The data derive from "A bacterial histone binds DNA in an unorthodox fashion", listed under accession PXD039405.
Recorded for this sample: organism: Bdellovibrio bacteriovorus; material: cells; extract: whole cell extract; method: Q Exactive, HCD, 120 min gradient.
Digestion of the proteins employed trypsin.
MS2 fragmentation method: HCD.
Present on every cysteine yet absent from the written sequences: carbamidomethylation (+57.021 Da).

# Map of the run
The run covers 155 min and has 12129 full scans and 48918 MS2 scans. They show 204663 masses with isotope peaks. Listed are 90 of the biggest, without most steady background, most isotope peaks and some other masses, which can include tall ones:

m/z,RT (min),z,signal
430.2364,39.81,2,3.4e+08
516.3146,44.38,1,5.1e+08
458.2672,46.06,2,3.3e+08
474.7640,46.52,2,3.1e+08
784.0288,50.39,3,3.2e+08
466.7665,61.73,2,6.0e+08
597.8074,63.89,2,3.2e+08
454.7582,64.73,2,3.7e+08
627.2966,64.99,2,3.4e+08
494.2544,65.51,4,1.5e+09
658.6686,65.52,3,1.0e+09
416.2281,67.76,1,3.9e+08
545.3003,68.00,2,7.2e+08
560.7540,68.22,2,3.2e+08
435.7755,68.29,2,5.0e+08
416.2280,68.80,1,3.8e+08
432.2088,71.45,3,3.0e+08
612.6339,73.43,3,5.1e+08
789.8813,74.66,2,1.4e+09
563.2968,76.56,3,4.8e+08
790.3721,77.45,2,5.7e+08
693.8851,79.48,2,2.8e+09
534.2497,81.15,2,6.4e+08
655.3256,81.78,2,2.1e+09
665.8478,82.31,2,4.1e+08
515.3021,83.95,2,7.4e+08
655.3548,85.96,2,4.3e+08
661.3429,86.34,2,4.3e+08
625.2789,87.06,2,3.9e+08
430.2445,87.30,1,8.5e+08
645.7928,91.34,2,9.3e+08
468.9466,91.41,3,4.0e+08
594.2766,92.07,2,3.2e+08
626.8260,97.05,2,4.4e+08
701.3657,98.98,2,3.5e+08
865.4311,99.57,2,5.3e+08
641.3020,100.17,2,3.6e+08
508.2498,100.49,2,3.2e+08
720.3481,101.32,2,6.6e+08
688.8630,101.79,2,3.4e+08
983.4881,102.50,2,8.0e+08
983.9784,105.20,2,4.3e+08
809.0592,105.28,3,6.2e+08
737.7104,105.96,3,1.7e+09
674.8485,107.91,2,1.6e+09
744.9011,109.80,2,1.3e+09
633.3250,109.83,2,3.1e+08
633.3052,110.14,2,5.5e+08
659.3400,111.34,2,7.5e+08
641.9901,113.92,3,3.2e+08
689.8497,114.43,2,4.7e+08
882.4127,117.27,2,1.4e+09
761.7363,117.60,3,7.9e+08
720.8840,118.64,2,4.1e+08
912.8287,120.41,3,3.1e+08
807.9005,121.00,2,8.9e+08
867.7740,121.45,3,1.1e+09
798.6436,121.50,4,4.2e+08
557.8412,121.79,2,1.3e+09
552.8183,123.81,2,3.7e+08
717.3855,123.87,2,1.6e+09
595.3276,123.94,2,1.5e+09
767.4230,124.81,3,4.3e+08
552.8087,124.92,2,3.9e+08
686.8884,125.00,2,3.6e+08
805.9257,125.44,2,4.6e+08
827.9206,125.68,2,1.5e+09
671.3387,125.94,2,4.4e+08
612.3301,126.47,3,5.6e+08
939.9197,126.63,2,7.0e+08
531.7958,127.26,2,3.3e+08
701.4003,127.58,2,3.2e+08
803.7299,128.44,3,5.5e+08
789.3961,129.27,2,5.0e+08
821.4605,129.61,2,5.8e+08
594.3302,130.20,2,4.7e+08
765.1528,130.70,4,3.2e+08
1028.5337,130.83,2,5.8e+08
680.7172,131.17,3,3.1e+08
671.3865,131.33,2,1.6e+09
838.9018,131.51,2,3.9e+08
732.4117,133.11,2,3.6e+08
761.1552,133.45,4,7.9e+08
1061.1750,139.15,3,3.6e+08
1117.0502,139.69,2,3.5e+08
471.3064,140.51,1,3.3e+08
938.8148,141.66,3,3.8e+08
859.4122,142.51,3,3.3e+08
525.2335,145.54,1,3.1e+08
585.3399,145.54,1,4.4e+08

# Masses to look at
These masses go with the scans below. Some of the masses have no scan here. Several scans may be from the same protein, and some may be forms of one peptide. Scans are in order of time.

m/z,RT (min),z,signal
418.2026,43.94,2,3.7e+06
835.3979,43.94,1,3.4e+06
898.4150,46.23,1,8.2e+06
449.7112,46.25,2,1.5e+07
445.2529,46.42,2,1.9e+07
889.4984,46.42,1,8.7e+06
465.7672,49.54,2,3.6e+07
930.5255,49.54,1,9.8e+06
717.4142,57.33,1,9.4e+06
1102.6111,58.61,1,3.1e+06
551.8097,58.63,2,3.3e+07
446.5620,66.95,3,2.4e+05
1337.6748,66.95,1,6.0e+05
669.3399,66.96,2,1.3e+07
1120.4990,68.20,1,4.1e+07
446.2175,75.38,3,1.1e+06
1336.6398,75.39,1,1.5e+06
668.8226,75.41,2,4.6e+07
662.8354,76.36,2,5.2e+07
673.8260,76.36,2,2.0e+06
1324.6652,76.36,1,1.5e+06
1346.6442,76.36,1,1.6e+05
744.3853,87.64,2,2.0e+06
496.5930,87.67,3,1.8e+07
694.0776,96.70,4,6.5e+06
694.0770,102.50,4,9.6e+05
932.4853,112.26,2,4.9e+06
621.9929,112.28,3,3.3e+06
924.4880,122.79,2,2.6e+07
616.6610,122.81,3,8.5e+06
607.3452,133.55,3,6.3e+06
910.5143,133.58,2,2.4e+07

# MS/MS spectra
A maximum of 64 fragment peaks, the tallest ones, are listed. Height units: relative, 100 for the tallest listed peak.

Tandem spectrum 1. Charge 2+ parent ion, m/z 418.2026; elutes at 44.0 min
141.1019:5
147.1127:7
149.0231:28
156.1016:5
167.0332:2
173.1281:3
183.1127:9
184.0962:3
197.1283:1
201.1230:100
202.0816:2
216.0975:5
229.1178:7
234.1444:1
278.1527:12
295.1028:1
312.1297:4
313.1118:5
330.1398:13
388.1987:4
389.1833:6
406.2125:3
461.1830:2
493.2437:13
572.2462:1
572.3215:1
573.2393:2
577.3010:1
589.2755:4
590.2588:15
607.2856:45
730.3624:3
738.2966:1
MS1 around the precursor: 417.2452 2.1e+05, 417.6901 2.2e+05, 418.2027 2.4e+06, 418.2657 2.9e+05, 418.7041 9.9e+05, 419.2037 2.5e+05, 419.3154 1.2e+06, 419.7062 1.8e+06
Proposed peptide: DLNSQMK, 99%
Protein: ATP synthase subunit b (atpF, Q6MGM2)
Interpreted peaks: 147.11 -> y1; 201.12 -> a2; 202.08 -> internal NS; 216.10 -> internal SQ; 229.12 -> b2; 278.15 -> y2; 312.13 -> internal NSQ-18; 330.14 -> internal NSQ; 388.20 -> y3-18; 389.18 -> y3-17; 406.21 -> y3; 461.18 -> internal NSQM; 493.24 -> y4; 589.28 -> y5-18; 590.26 -> y5-17; 607.29 -> y5

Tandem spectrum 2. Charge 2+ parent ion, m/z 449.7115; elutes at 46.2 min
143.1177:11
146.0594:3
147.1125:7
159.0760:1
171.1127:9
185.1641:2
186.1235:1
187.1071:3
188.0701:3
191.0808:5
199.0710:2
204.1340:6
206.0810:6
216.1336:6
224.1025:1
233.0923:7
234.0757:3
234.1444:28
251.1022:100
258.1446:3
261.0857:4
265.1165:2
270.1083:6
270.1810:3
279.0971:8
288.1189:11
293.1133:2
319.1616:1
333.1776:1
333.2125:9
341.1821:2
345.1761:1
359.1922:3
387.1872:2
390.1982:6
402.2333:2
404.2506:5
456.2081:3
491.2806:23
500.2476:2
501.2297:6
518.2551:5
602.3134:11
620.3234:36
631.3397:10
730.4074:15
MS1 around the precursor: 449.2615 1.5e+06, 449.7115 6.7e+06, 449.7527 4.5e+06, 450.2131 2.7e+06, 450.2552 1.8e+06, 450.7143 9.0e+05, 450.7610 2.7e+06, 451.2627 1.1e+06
Proposed peptide: DYESAVSK, 99%
Protein: ATP synthase subunit b (atpF, Q6MGM2)
Interpreted peaks: 143.12 -> internal AV-28; 147.11 -> y1; 159.08 -> internal SA; 171.11 -> internal AV; 187.11 -> internal VS; 216.13 -> y2-18; 234.14 -> y2; 251.10 -> a2; 258.14 -> internal SAV; 261.09 -> b2-18; 265.12 -> internal YE-28; 270.11 -> internal ESA-18; 279.10 -> b2; 288.12 -> internal ESA; 293.11 -> internal YE; 333.21 -> y3; 345.18 -> internal SAVS; 387.19 -> internal ESAV; 404.25 -> y4; 491.28 -> y5; 602.31 -> y6-18; 620.32 -> y6

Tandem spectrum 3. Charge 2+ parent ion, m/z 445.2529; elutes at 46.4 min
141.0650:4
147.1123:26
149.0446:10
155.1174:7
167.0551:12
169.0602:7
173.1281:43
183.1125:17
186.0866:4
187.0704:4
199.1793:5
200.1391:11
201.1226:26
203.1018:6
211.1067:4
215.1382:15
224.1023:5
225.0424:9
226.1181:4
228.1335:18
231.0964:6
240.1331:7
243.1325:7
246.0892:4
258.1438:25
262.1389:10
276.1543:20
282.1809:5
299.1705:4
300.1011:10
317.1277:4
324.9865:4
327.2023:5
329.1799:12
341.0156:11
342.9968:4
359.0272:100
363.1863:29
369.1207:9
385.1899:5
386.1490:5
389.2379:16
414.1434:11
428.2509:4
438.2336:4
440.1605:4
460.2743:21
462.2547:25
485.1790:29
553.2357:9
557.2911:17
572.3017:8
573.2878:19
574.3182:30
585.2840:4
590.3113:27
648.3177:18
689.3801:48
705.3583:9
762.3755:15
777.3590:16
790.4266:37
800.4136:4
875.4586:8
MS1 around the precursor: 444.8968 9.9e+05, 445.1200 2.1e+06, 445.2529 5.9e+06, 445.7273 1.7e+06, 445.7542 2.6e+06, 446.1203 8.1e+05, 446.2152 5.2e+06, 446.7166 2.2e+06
Proposed peptide: VTVQVTDK, 99%
Protein: MaoC family protein (maoC, Q6MPS9)
Interpreted peaks: 147.11 -> y1; 173.13 -> a2; 183.11 -> b2-18; 201.12 -> b2; 262.14 -> y2; 282.18 -> b3-18; 327.20 -> internal VQV; 329.18 -> internal TVQ; 363.19 -> y3; 428.25 -> b4; 462.25 -> y4; 572.30 -> y5-18; 573.29 -> y5-17; 590.31 -> y5; 689.38 -> y6; 790.43 -> y7

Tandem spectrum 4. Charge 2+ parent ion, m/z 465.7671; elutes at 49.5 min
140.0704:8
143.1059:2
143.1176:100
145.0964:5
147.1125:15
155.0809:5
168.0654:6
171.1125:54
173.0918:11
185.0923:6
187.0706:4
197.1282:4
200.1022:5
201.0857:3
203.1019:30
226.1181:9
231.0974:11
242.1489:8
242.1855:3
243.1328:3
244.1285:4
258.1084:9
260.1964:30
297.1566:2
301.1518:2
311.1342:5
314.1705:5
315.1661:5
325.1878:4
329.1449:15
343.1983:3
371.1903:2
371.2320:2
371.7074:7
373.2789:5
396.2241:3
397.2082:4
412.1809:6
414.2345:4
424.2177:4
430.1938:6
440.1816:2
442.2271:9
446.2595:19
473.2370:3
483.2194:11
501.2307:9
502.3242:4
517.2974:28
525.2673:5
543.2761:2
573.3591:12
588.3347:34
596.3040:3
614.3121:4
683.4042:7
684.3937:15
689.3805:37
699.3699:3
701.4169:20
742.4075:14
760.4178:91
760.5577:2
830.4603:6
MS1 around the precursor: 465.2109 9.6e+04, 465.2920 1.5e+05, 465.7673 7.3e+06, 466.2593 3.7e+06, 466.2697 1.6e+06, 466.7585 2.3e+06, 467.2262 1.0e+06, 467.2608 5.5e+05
Proposed peptide: AVATAAGELK, 99%
Protein: ATP synthase subunit b (atpF, Q6MGM2)
Interpreted peaks: 143.12 -> a2; 145.10 -> internal AT-28; 147.11 -> y1; 155.08 -> internal AT-18; 171.11 -> b2; 173.09 -> internal AT; 187.07 -> internal GE; 200.10 -> internal AAG; 226.12 -> internal ATA-18; 242.15 -> b3; 242.19 -> y2-18; 243.13 -> internal EL; 244.13 -> internal ATA; 258.11 -> internal AGE; 260.20 -> y2; 301.15 -> internal TAAG; 315.17 -> internal ATAA; 325.19 -> b4-18; 329.14 -> internal AAGE; 343.20 -> b4; 371.19 -> internal AGEL; 371.23 -> y3-18; 371.71 -> y8-18^2; 396.22 -> b5-18; 414.23 -> b5; 446.26 -> y4; 517.30 -> y5; 588.33 -> y6; 689.38 -> y7; 742.41 -> y8-18; 760.42 -> y8

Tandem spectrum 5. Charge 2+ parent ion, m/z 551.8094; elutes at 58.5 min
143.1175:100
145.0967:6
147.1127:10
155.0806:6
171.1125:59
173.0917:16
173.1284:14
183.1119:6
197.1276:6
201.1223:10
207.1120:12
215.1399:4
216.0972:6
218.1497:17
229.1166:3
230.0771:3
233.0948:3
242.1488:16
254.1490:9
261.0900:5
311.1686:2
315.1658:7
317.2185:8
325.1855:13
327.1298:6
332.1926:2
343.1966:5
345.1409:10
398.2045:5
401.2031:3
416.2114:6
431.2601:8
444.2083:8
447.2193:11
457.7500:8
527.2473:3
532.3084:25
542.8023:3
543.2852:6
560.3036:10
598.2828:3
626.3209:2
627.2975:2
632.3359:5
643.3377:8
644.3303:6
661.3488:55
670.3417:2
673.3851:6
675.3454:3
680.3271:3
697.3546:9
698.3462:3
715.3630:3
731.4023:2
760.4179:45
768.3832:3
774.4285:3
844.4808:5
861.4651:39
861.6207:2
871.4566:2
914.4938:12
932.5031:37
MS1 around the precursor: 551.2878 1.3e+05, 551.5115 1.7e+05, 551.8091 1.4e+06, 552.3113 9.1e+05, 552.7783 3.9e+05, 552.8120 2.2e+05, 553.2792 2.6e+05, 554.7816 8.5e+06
Proposed peptide: GIATVETNVAK, 99%
Protein: MaoC family protein (maoC, Q6MPS9)
Interpreted peaks: 143.12 -> a2; 145.10 -> internal AT-28; 147.11 -> y1; 155.08 -> internal AT-18; 171.11 -> b2; 173.09 -> internal AT; 201.12 -> y2-17; 216.10 -> internal TN; 218.15 -> y2; 229.12 -> internal VE; 242.15 -> b3; 315.17 -> internal TNV; 317.22 -> y3; 325.19 -> b4-18; 327.13 -> internal ETN-18; 343.20 -> b4; 345.14 -> internal ETN; 401.20 -> internal ATVE; 431.26 -> y4; 444.21 -> internal VETN; 457.75 -> y9-18^2; 532.31 -> y5; 542.80 -> prec-18^2; 643.34 -> y6-18; 661.35 -> y6; 760.42 -> y7; 768.38 -> b8-18; 861.47 -> y8; 914.49 -> y9-18; 932.50 -> y9

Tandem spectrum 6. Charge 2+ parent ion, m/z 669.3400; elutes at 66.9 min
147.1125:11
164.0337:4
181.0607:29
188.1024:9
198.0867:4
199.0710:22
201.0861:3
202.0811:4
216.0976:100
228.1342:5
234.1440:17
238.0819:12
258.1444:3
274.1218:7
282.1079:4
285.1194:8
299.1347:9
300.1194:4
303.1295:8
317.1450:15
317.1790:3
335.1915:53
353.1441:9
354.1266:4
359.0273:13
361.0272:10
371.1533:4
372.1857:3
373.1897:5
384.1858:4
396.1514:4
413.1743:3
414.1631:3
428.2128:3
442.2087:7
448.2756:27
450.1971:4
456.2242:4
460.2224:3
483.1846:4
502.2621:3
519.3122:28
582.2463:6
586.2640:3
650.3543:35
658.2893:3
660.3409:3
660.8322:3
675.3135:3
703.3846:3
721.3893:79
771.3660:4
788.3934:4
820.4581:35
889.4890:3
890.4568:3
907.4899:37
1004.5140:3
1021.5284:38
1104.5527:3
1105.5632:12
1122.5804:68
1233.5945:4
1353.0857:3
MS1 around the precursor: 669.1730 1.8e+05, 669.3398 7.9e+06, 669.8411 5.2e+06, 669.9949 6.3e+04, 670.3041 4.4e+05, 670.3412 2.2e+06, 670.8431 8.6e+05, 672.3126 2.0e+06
Proposed peptide: SQTNSVAMAITSK, 99%
Protein: ATP synthase subunit b (atpF, Q6MGM2)
Interpreted peaks: 147.11 -> y1; 188.10 -> a2; 198.09 -> b2-18; 199.07 -> b2-17; 202.08 -> internal NS; 216.10 -> b2; 234.14 -> y2; 258.14 -> internal SVA; 274.12 -> internal AMA; 285.12 -> internal TNS-18; 299.13 -> b3-18; 300.12 -> b3-17; 303.13 -> internal TNS; 317.15 -> b3; 317.18 -> y3-18; 335.19 -> y3; 372.19 -> internal NSVA; 373.19 -> internal VAMA; 413.17 -> b4-18; 414.16 -> b4-17; 448.28 -> y4; 502.26 -> y10-18^2; 519.31 -> y5; 650.35 -> y6; 660.83 -> prec-17^2; 703.38 -> y7-18; 721.39 -> y7; 820.46 -> y8; 890.46 -> y9-17; 907.49 -> y9; 1004.51 -> y10-17; 1021.53 -> y10; 1105.56 -> y11-17; 1122.58 -> y11

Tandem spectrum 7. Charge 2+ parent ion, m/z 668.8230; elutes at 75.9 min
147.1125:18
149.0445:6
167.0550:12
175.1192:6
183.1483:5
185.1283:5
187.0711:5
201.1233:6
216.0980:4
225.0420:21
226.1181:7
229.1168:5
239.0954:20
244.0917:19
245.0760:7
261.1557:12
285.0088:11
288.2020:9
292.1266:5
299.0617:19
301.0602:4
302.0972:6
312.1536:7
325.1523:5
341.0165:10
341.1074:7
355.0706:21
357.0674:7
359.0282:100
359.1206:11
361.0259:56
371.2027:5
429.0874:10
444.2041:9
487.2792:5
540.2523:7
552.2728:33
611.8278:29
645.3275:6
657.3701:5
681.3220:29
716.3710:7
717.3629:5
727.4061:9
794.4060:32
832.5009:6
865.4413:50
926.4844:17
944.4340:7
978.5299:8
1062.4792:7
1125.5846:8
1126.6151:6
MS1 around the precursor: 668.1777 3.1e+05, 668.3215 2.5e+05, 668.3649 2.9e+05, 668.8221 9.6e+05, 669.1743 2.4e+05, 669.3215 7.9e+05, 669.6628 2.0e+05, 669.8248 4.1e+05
Proposed peptide: GGEDLALEYQNK, 99%
Protein: ATP synthase subunit b (atpF, Q6MGM2)
Interpreted peaks: 147.11 -> y1; 216.10 -> a3; 244.09 -> b3; 261.16 -> y2; 302.10 -> internal GED; 341.11 -> b4-18; 359.12 -> b4; 371.20 -> y3-18; 552.27 -> y4; 681.32 -> y5; 794.41 -> y6; 865.44 -> y7; 978.53 -> y8

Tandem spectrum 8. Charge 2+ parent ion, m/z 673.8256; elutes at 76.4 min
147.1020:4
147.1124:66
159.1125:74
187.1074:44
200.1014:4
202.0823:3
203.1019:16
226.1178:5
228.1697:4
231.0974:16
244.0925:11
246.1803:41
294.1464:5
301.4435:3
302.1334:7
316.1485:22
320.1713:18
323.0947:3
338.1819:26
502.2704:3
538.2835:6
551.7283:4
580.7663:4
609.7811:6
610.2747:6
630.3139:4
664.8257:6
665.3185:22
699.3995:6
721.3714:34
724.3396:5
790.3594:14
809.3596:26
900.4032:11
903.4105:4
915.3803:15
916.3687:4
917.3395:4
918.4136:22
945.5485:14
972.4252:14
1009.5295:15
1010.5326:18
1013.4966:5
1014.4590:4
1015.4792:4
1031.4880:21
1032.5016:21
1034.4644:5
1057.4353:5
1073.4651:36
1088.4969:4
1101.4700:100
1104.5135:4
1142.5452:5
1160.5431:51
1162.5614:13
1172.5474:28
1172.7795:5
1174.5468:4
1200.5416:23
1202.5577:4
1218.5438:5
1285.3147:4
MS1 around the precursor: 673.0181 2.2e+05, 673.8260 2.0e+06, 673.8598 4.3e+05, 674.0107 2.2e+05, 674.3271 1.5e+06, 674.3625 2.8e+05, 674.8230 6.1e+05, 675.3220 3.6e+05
Proposed peptide: SVELQTEYEVK, carrying a sodium ion in place of a proton (+21.982 Da) at an undetermined site, 90%
Protein: ATP synthase subunit b (atpF, Q6MGM2)
Interpreted peaks: 147.11 -> y1; 159.11 -> a2; 187.11 -> b2; 228.17 -> y2-18; 246.18 -> y2; 316.15 -> b3; 538.28 -> y4; 580.77 -> y9^2; 630.31 -> y10^2; 664.83 -> prec-18^2; 665.32 -> prec-17^2; 790.36 -> y6; 809.36 -> b7; 900.40 -> y7-18; 918.41 -> y7; 972.43 -> b8; 1013.50 -> y8-18; 1014.46 -> y8-17; 1031.49 -> y8; 1073.47 -> a9; 1101.47 -> b9; 1142.55 -> y9-18; 1160.54 -> y9; 1172.55 -> a10; 1200.54 -> b10

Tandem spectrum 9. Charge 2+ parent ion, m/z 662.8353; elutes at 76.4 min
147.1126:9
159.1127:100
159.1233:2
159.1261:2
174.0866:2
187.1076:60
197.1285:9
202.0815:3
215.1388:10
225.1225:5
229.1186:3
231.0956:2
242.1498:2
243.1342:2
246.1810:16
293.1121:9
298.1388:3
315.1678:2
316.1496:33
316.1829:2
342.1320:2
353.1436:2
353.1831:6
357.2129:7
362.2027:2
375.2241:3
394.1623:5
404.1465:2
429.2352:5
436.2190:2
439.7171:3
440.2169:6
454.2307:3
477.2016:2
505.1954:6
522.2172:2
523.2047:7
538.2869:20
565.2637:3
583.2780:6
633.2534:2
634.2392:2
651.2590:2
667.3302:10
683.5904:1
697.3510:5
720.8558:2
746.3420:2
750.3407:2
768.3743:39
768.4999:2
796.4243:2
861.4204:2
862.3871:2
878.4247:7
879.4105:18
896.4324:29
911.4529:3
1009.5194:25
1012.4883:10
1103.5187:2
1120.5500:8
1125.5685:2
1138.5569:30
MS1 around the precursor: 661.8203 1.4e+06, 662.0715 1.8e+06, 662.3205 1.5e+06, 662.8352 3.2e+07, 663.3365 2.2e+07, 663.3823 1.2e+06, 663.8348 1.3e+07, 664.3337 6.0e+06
Compared with scan 8, the neutral mass is about 21.98 Da lighter. Recurring here: scan 8's b2, b3, y1, y2 and y4. Shifted by that mass: scan 8's y6 to 768.37, y7 to 896.43, y8 to 1009.52, y9 to 1138.56.
Proposed peptide: SVELQTEYEVK, 99%
Protein: ATP synthase subunit b (atpF, Q6MGM2)
Interpreted peaks: 147.11 -> y1; 159.11 -> a2; 187.11 -> b2; 215.14 -> internal EL-28; 225.12 -> internal EL-18; 229.12 -> internal VE; 231.10 -> internal TE; 242.15 -> internal LQ; 243.13 -> internal EL; 246.18 -> y2; 293.11 -> internal EY; 298.14 -> b3-18; 316.15 -> b3; 357.21 -> y3-18; 375.22 -> y3; 394.16 -> internal TEY; 429.24 -> b4; 439.72 -> y7-18^2; 522.22 -> internal QTEY; 523.20 -> internal TEYE; 538.29 -> y4; 667.33 -> y5; 768.37 -> y6; 878.42 -> y7-18; 879.41 -> y7-17; 896.43 -> y7; 1009.52 -> y8; 1120.55 -> y9-18; 1138.56 -> y9

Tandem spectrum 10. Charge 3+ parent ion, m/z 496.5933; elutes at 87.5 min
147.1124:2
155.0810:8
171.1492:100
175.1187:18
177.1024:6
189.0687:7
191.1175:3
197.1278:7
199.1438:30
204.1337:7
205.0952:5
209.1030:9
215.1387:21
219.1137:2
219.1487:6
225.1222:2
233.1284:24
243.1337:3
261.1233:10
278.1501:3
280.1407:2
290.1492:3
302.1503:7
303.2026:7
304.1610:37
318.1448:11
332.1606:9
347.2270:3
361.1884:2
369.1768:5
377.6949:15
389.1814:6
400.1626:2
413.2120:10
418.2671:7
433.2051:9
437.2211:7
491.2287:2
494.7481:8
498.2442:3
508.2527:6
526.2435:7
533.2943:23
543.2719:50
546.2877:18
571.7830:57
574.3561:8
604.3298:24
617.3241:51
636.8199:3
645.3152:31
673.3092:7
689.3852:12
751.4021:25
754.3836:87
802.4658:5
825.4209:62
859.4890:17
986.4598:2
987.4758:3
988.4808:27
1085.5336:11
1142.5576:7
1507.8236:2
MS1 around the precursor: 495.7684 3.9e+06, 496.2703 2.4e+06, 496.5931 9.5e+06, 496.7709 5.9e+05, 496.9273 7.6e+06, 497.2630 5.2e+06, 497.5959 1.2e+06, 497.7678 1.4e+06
Proposed peptide: VVFGPYAHALEER, 99%
Protein: ATP synthase subunit b (atpF, Q6MGM2)
Interpreted peaks: 155.08 -> internal GP; 171.15 -> a2; 175.12 -> y1; 177.10 -> internal FG-28; 199.14 -> b2; 205.10 -> internal FG; 209.10 -> internal AH; 233.13 -> internal PY-28; 261.12 -> internal PY; 280.14 -> internal AHA; 302.15 -> internal FGP; 304.16 -> y2; 318.14 -> internal GPY; 332.16 -> internal PYA; 377.69 -> y6^2; 389.18 -> internal GPYA; 413.21 -> y7^2; 433.21 -> y3; 494.75 -> y8^2; 543.27 -> y9^2; 546.29 -> y4; 571.78 -> y10^2; 617.32 -> y5; 645.32 -> y11^2; 754.38 -> y6; 825.42 -> y7; 988.48 -> y8; 1085.53 -> y9; 1142.56 -> y10
Another precursor seems to contribute: ELFADASIK/2 at m/z 497.27, with 147.11 -> y1; 243.13 -> b2; 347.23 -> y3; 418.27 -> y4; 533.29 -> y5; 604.33 -> y6; 751.40 -> y7

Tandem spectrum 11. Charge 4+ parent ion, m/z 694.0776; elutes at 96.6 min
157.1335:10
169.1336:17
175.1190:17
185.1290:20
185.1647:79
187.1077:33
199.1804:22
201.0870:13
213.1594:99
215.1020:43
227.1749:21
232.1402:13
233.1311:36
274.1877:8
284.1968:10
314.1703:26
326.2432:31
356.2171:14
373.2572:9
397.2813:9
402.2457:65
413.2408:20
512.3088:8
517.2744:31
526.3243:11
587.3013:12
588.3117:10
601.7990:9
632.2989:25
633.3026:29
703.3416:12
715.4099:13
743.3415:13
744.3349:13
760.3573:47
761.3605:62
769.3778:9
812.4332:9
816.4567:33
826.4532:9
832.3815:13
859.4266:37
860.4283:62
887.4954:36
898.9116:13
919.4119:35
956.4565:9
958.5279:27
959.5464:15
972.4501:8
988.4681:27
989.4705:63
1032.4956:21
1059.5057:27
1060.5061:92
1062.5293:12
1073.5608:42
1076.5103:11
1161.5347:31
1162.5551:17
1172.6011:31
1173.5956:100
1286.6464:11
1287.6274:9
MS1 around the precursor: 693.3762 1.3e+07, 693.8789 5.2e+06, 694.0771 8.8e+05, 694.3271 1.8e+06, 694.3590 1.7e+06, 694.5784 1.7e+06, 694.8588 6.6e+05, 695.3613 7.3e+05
Proposed peptide: M[Oxidation]IQQFAELSGDHNPIHLNDEYASK, 60% or other, 40%
Protein: MaoC family protein (maoC, Q6MPS9), if the peptide is right
Interpreted peaks: 233.13 -> a2; 744.33 -> b13^2; 760.36 -> y13-18^2; 769.38 -> y13^2; 898.91 -> y16^2; 1076.51 -> y9; 1286.65 -> y11
Another precursor seems to contribute: DVVDAATNEVVVR/2 at m/z 693.86, with 175.12 -> y1; 215.10 -> b2; 274.19 -> y2; 314.17 -> b3; 373.26 -> y3; 715.41 -> y6; 816.46 -> y7; 887.50 -> y8; 1073.56 -> y10

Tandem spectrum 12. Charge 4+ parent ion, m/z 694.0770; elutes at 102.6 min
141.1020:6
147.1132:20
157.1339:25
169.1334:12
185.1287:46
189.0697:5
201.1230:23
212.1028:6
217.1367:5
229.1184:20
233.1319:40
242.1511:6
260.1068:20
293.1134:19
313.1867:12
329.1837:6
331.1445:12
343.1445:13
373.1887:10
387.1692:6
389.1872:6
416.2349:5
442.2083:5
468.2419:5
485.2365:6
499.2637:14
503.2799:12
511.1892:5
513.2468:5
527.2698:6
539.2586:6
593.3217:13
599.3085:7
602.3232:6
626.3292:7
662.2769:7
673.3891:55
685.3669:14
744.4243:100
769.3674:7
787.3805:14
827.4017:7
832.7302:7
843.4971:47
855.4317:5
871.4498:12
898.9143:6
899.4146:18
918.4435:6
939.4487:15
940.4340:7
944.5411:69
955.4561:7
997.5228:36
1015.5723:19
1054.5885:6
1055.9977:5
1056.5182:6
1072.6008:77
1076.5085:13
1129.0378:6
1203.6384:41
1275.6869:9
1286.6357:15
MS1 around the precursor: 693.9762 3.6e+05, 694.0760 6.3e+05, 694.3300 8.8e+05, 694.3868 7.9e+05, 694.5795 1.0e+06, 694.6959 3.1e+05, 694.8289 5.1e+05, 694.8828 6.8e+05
Proposed peptide: M[Oxidation]IQQFAELSGDHNPIHLNDEYASK, 90%
Protein: MaoC family protein (maoC, Q6MPS9)
Interpreted peaks: 147.11 -> y1; 233.13 -> a2; 389.19 -> b3; 468.24 -> y4; 513.25 -> y13^3; 769.37 -> y13^2; 898.91 -> y16^2; 939.45 -> y8; 955.46 -> y17^2; 1076.51 -> y9; 1129.04 -> y20^2; 1286.64 -> y11
Another precursor seems to contribute: LAMGATVAGLNEIK/2 at m/z 694.39, with 185.13 -> b2; 373.19 -> b4; 503.28 -> y4; 673.39 -> y6; 744.42 -> y7; 843.50 -> y8; 944.54 -> y9; 1015.57 -> y10; 1072.60 -> y11; 1203.64 -> y12

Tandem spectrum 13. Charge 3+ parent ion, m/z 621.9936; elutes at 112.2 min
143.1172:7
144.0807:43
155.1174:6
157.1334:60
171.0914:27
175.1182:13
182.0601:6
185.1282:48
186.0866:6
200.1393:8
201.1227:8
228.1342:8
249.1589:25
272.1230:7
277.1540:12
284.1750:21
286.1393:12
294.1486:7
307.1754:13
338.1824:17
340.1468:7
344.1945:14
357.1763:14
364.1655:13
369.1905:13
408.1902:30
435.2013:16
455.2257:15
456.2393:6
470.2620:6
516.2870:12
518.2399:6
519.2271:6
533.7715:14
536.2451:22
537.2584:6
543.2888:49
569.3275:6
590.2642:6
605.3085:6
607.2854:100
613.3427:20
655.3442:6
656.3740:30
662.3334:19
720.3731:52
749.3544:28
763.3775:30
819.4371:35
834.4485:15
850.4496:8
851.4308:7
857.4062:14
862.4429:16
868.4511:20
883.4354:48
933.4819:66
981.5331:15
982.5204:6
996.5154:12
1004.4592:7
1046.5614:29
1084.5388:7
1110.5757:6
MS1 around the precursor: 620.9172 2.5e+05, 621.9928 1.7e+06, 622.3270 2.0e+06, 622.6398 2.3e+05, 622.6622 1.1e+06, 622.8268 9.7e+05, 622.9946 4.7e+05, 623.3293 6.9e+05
Proposed peptide: ALVDGIGQGGIYLAQNM[Oxidation]K, 99%
Protein: MaoC family protein (maoC, Q6MPS9)
Interpreted peaks: 157.13 -> a2; 185.13 -> b2; 228.13 -> internal GIG; 272.12 -> internal VDG; 286.14 -> internal DGI; 294.15 -> y2; 344.19 -> y3-64; 408.19 -> y3; 456.24 -> b5; 518.24 -> y4-18; 519.23 -> y4-17; 536.25 -> y4; 543.29 -> y5-64; 569.33 -> b6; 590.26 -> y5-17; 607.29 -> y5; 656.37 -> y6-64; 720.37 -> y6; 819.44 -> y7-64; 851.43 -> b10-17; 868.45 -> b10; 883.44 -> y7; 981.53 -> b11; 996.52 -> y8; 1046.56 -> y10-64

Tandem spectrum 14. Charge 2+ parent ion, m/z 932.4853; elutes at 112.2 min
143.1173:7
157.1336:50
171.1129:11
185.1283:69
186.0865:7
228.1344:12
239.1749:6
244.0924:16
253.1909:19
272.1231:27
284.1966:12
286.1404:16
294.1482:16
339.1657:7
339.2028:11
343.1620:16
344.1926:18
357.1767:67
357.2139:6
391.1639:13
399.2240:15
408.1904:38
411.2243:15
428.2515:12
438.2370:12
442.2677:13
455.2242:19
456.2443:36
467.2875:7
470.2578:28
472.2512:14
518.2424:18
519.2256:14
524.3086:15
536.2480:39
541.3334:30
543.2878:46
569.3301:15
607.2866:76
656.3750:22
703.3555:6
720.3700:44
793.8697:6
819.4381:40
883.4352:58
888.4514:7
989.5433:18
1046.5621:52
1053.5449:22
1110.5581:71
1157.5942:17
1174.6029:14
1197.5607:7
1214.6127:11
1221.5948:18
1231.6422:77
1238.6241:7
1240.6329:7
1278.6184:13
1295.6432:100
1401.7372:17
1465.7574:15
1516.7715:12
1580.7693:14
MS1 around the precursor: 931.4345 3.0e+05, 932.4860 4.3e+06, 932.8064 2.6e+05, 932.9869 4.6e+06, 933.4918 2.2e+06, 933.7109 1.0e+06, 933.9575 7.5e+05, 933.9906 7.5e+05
Same neutral mass as scan 13, at another charge and at about the same time. Recurring here: scan 13's b5, b6, y2, y3, y4, y5, y6 and y7.
Proposed peptide: ALVDGIGQGGIYLAQNM[Oxidation]K, 99%
Protein: MaoC family protein (maoC, Q6MPS9)
Interpreted peaks: 143.12 -> internal GI-28; 157.13 -> a2; 171.11 -> internal GI; 185.13 -> b2; 186.09 -> internal GQ; 228.13 -> internal GIG; 272.12 -> internal VDG; 284.20 -> b3; 286.14 -> internal DGI; 294.15 -> y2; 343.16 -> internal DGIG; 344.19 -> y3-64; 391.16 -> y3-17; 399.22 -> b4; 408.19 -> y3; 428.25 -> a5; 438.24 -> b5-18; 456.24 -> b5; 472.25 -> y4-64; 518.24 -> y4-18; 519.23 -> y4-17; 536.25 -> y4; 541.33 -> a6; 543.29 -> y5-64; 569.33 -> b6; 607.29 -> y5; 656.38 -> y6-64; 720.37 -> y6; 819.44 -> y7-64; 883.44 -> y7; 888.45 -> y17-17^2; 989.54 -> y9-64; 1046.56 -> y10-64; 1053.54 -> y9; 1110.56 -> y10; 1221.59 -> y11-17; 1231.64 -> y12-64; 1238.62 -> y11; 1278.62 -> y12-17; 1295.64 -> y12; 1465.76 -> y14; 1516.77 -> y15-64; 1580.77 -> y15

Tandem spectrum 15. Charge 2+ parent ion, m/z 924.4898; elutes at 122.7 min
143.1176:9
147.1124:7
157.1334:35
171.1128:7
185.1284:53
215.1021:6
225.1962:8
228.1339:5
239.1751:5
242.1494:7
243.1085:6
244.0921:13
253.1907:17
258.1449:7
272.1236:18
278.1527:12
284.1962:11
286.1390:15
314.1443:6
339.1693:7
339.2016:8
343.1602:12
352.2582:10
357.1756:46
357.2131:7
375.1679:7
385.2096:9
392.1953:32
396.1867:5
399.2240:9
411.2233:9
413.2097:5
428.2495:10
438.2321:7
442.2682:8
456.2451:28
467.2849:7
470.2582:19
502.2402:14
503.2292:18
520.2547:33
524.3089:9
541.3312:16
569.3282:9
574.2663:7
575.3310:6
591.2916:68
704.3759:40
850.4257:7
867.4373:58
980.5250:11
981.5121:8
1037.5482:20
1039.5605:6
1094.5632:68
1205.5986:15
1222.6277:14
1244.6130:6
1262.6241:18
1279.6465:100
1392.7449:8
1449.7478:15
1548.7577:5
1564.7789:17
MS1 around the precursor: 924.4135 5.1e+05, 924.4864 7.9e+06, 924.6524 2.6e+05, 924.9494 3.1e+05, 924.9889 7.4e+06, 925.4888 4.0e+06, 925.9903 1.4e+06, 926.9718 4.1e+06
Relative to scan 14, the neutral mass is about 15.99 Da lighter. Recurring here: that scan's b2, b3, b4, b5 and b6. Moved by the same mass: that scan's y2 to 278.15, y3 to 392.20, y4 to 520.25, y5 to 591.29, y6 to 704.38.
Proposed peptide: ALVDGIGQGGIYLAQNMK, 99%
Protein: MaoC family protein (maoC, Q6MPS9)
Interpreted peaks: 143.12 -> internal GI-28; 147.11 -> y1; 157.13 -> a2; 171.11 -> internal GI; 185.13 -> b2; 215.10 -> internal VD; 228.13 -> internal GIG; 243.11 -> internal QN; 272.12 -> internal VDG; 278.15 -> y2; 284.20 -> b3; 286.14 -> internal DGI; 314.14 -> internal AQN; 343.16 -> internal DGIG; 375.17 -> y3-17; 385.21 -> internal LVDG; 392.20 -> y3; 399.22 -> b4; 428.25 -> a5; 438.23 -> b5-18; 456.25 -> b5; 502.24 -> y4-18; 503.23 -> y4-17; 520.25 -> y4; 541.33 -> a6; 569.33 -> b6; 574.27 -> y5-17; 591.29 -> y5; 704.38 -> y6; 867.44 -> y7; 980.53 -> y8; 1037.55 -> y9; 1094.56 -> y10; 1205.60 -> y11-17; 1222.63 -> y11; 1262.62 -> y12-17; 1279.65 -> y12; 1392.74 -> y13; 1449.75 -> y14; 1564.78 -> y15

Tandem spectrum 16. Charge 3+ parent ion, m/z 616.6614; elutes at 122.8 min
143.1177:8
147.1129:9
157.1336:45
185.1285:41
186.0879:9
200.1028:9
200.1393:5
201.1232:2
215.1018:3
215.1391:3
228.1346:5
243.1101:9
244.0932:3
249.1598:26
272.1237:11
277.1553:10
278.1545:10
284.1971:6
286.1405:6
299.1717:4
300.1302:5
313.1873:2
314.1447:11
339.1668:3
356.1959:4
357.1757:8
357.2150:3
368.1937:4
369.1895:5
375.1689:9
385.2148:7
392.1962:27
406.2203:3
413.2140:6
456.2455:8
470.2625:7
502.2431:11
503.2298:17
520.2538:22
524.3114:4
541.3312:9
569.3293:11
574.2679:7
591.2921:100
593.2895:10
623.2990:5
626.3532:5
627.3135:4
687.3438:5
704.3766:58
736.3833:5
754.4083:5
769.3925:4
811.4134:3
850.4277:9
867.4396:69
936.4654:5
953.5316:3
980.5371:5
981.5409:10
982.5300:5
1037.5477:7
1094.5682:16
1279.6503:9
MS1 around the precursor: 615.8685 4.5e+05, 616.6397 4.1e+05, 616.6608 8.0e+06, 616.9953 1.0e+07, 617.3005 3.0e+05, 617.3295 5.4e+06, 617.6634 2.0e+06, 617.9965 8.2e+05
The same neutral mass as scan 15, in a different charge state and at about the same time. Shared peaks include scan 15's y3, y4, y5, y6, y7, y9, y10 and y12.
Proposed peptide: ALVDGIGQGGIYLAQNMK, 99%
Protein: MaoC family protein (maoC, Q6MPS9)
Interpreted peaks: 147.11 -> y1; 157.13 -> a2; 185.13 -> b2; 186.09 -> internal GQ; 200.10 -> internal AQ; 215.10 -> internal VD; 228.13 -> internal GIG; 243.11 -> internal QN; 249.16 -> internal IY-28; 272.12 -> internal VDG; 277.16 -> internal IY; 278.15 -> y2; 284.20 -> b3; 286.14 -> internal DGI; 299.17 -> internal IGQ; 300.13 -> internal GQGG; 313.19 -> internal LAQ; 314.14 -> internal AQN; 356.20 -> internal GIGQ; 375.17 -> y3-17; 392.20 -> y3; 456.25 -> b5; 502.24 -> y4-18; 503.23 -> y4-17; 520.25 -> y4; 541.33 -> a6; 569.33 -> b6; 574.27 -> y5-17; 591.29 -> y5; 626.35 -> b7; 687.34 -> y6-17; 704.38 -> y6; 754.41 -> b8; 867.44 -> y7; 981.54 -> b11; 1037.55 -> y9; 1094.57 -> y10; 1279.65 -> y12

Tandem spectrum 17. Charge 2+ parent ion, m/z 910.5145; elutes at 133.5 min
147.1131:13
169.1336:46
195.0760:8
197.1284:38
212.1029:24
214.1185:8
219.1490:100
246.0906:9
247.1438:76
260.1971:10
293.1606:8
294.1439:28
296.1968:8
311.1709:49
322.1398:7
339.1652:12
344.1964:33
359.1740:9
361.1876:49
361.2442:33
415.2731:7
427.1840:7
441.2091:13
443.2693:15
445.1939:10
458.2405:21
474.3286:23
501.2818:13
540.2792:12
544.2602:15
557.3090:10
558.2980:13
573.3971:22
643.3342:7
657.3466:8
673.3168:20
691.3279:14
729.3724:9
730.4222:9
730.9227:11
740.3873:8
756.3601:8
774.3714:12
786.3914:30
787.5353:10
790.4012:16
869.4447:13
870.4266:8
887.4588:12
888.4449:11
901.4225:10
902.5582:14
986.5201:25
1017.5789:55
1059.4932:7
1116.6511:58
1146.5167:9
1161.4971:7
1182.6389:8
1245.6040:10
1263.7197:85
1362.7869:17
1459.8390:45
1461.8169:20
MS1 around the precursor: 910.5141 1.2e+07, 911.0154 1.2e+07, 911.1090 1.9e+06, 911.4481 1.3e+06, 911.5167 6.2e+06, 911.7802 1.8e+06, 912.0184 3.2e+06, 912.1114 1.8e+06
Proposed peptide: FVNPVFVDDTIVITIK, 99%
Protein: MaoC family protein (maoC, Q6MPS9)
Interpreted peaks: 147.11 -> y1; 169.13 -> internal PV-28; 197.13 -> internal PV; 212.10 -> internal NP; 214.12 -> internal VN; 219.15 -> a2; 247.14 -> b2; 260.20 -> y2; 311.17 -> internal VNP; 344.20 -> internal PVF; 361.19 -> b3; 361.24 -> y3; 441.21 -> b4-17; 443.27 -> y8-17^2; 445.19 -> internal DDTI; 458.24 -> b4; 474.33 -> y4; 540.28 -> b5-17; 557.31 -> b5; 573.40 -> y5; 673.32 -> internal PVFVDD; 730.42 -> y13^2; 730.92 -> y13^2 13C; 787.54 -> y7; 902.56 -> y8; 1017.58 -> y9; 1116.65 -> y10; 1263.72 -> y11; 1362.79 -> y12; 1459.84 -> y13

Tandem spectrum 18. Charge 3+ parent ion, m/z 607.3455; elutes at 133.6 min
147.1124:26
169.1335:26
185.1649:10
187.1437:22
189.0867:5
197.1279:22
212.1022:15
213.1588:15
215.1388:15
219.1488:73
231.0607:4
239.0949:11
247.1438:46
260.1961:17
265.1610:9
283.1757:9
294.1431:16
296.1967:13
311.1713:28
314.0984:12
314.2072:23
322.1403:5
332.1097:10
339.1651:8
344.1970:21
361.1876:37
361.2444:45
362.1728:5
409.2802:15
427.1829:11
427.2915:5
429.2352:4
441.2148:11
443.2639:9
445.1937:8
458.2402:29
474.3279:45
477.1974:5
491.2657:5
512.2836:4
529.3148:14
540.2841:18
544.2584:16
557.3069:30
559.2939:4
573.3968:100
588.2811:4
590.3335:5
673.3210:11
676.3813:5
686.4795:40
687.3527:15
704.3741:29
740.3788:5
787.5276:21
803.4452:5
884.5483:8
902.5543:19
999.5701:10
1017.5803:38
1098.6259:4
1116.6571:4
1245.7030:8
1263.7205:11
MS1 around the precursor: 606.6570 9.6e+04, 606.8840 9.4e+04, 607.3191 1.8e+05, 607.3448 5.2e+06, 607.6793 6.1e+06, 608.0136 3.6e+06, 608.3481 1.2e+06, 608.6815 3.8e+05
The same neutral mass as scan 17, in a different charge state and at about the same time. Recurring here: scan 17's y3, y4, y5, y7, y8, y9, y10 and y11.
Proposed peptide: FVNPVFVDDTIVITIK, 99%
Protein: MaoC family protein (maoC, Q6MPS9)
Interpreted peaks: 147.11 -> y1; 169.13 -> internal PV-28; 185.16 -> internal IV-28; 187.14 -> internal TI-28; 197.13 -> internal PV; 212.10 -> internal NP; 213.16 -> internal IV; 215.14 -> internal TI; 219.15 -> a2; 231.06 -> internal DD; 247.14 -> b2; 260.20 -> y2; 296.20 -> internal TIV-18; 311.17 -> internal VNP; 314.10 -> internal DDT-18; 314.21 -> internal TIV; 332.11 -> internal DDT; 344.20 -> internal PVF; 361.19 -> b3; 361.24 -> y3; 362.17 -> internal FVD; 427.29 -> internal TIVI; 429.24 -> internal DTIV; 441.21 -> b4-17; 443.26 -> y8-17^2; 445.19 -> internal DDTI; 458.24 -> b4; 474.33 -> y4; 477.20 -> internal FVDD; 529.31 -> a5; 540.28 -> b5-17; 557.31 -> b5; 573.40 -> y5; 673.32 -> internal PVFVDD; 676.38 -> a6; 686.48 -> y6; 687.35 -> b6-17; 704.37 -> b6; 787.53 -> y7; 803.45 -> b7; 884.55 -> y8-18; 902.55 -> y8; 999.57 -> y9-18; 1017.58 -> y9; 1116.66 -> y10; 1245.70 -> y11-18; 1263.72 -> y11

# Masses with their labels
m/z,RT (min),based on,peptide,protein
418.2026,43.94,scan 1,DLNSQMK,atpF
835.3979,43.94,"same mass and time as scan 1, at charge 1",DLNSQMK,atpF
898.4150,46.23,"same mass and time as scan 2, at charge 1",DYESAVSK,atpF
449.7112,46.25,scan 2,DYESAVSK,atpF
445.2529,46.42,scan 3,VTVQVTDK,maoC
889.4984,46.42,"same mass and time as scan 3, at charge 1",VTVQVTDK,maoC
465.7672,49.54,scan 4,AVATAAGELK,atpF
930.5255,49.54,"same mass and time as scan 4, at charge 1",AVATAAGELK,atpF
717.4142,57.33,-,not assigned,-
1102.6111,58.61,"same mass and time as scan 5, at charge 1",GIATVETNVAK,maoC
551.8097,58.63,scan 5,GIATVETNVAK,maoC
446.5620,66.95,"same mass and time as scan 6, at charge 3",SQTNSVAMAITSK,atpF
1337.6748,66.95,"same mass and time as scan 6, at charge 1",SQTNSVAMAITSK,atpF
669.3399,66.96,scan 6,SQTNSVAMAITSK,atpF
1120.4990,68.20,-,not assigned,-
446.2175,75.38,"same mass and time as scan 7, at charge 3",GGEDLALEYQNK,atpF
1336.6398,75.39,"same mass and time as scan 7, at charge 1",GGEDLALEYQNK,atpF
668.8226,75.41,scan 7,GGEDLALEYQNK,atpF
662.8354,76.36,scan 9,SVELQTEYEVK,atpF
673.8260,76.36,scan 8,SVELQTEYEVK with a sodium ion in place of a proton (+21.982 Da) (unlocalised),atpF
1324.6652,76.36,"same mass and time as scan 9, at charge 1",SVELQTEYEVK,atpF
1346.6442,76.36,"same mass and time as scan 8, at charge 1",SVELQTEYEVK + a sodium ion in place of a proton (+21.982 Da) (site open),atpF
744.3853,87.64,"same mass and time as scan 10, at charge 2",VVFGPYAHALEER,atpF
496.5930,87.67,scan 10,VVFGPYAHALEER,atpF
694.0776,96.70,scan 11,M[Oxidation]IQQFAELSGDHNPIHLNDEYASK (uncertain),"maoC, if the peptide is right"
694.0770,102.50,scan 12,M[Oxidation]IQQFAELSGDHNPIHLNDEYASK,maoC
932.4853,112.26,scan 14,ALVDGIGQGGIYLAQNM[Oxidation]K,maoC
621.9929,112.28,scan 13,ALVDGIGQGGIYLAQNM[Oxidation]K,maoC
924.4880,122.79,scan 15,ALVDGIGQGGIYLAQNMK,maoC
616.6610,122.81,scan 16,ALVDGIGQGGIYLAQNMK,maoC
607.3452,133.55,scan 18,FVNPVFVDDTIVITIK,maoC
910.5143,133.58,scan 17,FVNPVFVDDTIVITIK,maoC

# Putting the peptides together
- Scans 1, 2, 4, 6, 7, 8, 9 and 10: 7 peptides of ATP synthase subunit b (atpF, Q6MGM2). These scans cover residues 30-42, 48-70, 73-79, 92-99 and 118-140 of its 144 residues.
- Scans 3, 5, 12, 13, 14, 15, 16, 17 and 18: 5 peptides of MaoC family protein (maoC, Q6MPS9). These scans cover residues 13-44, 64-97 and 106-116 of its 139 residues. Scan 11 may belong here too.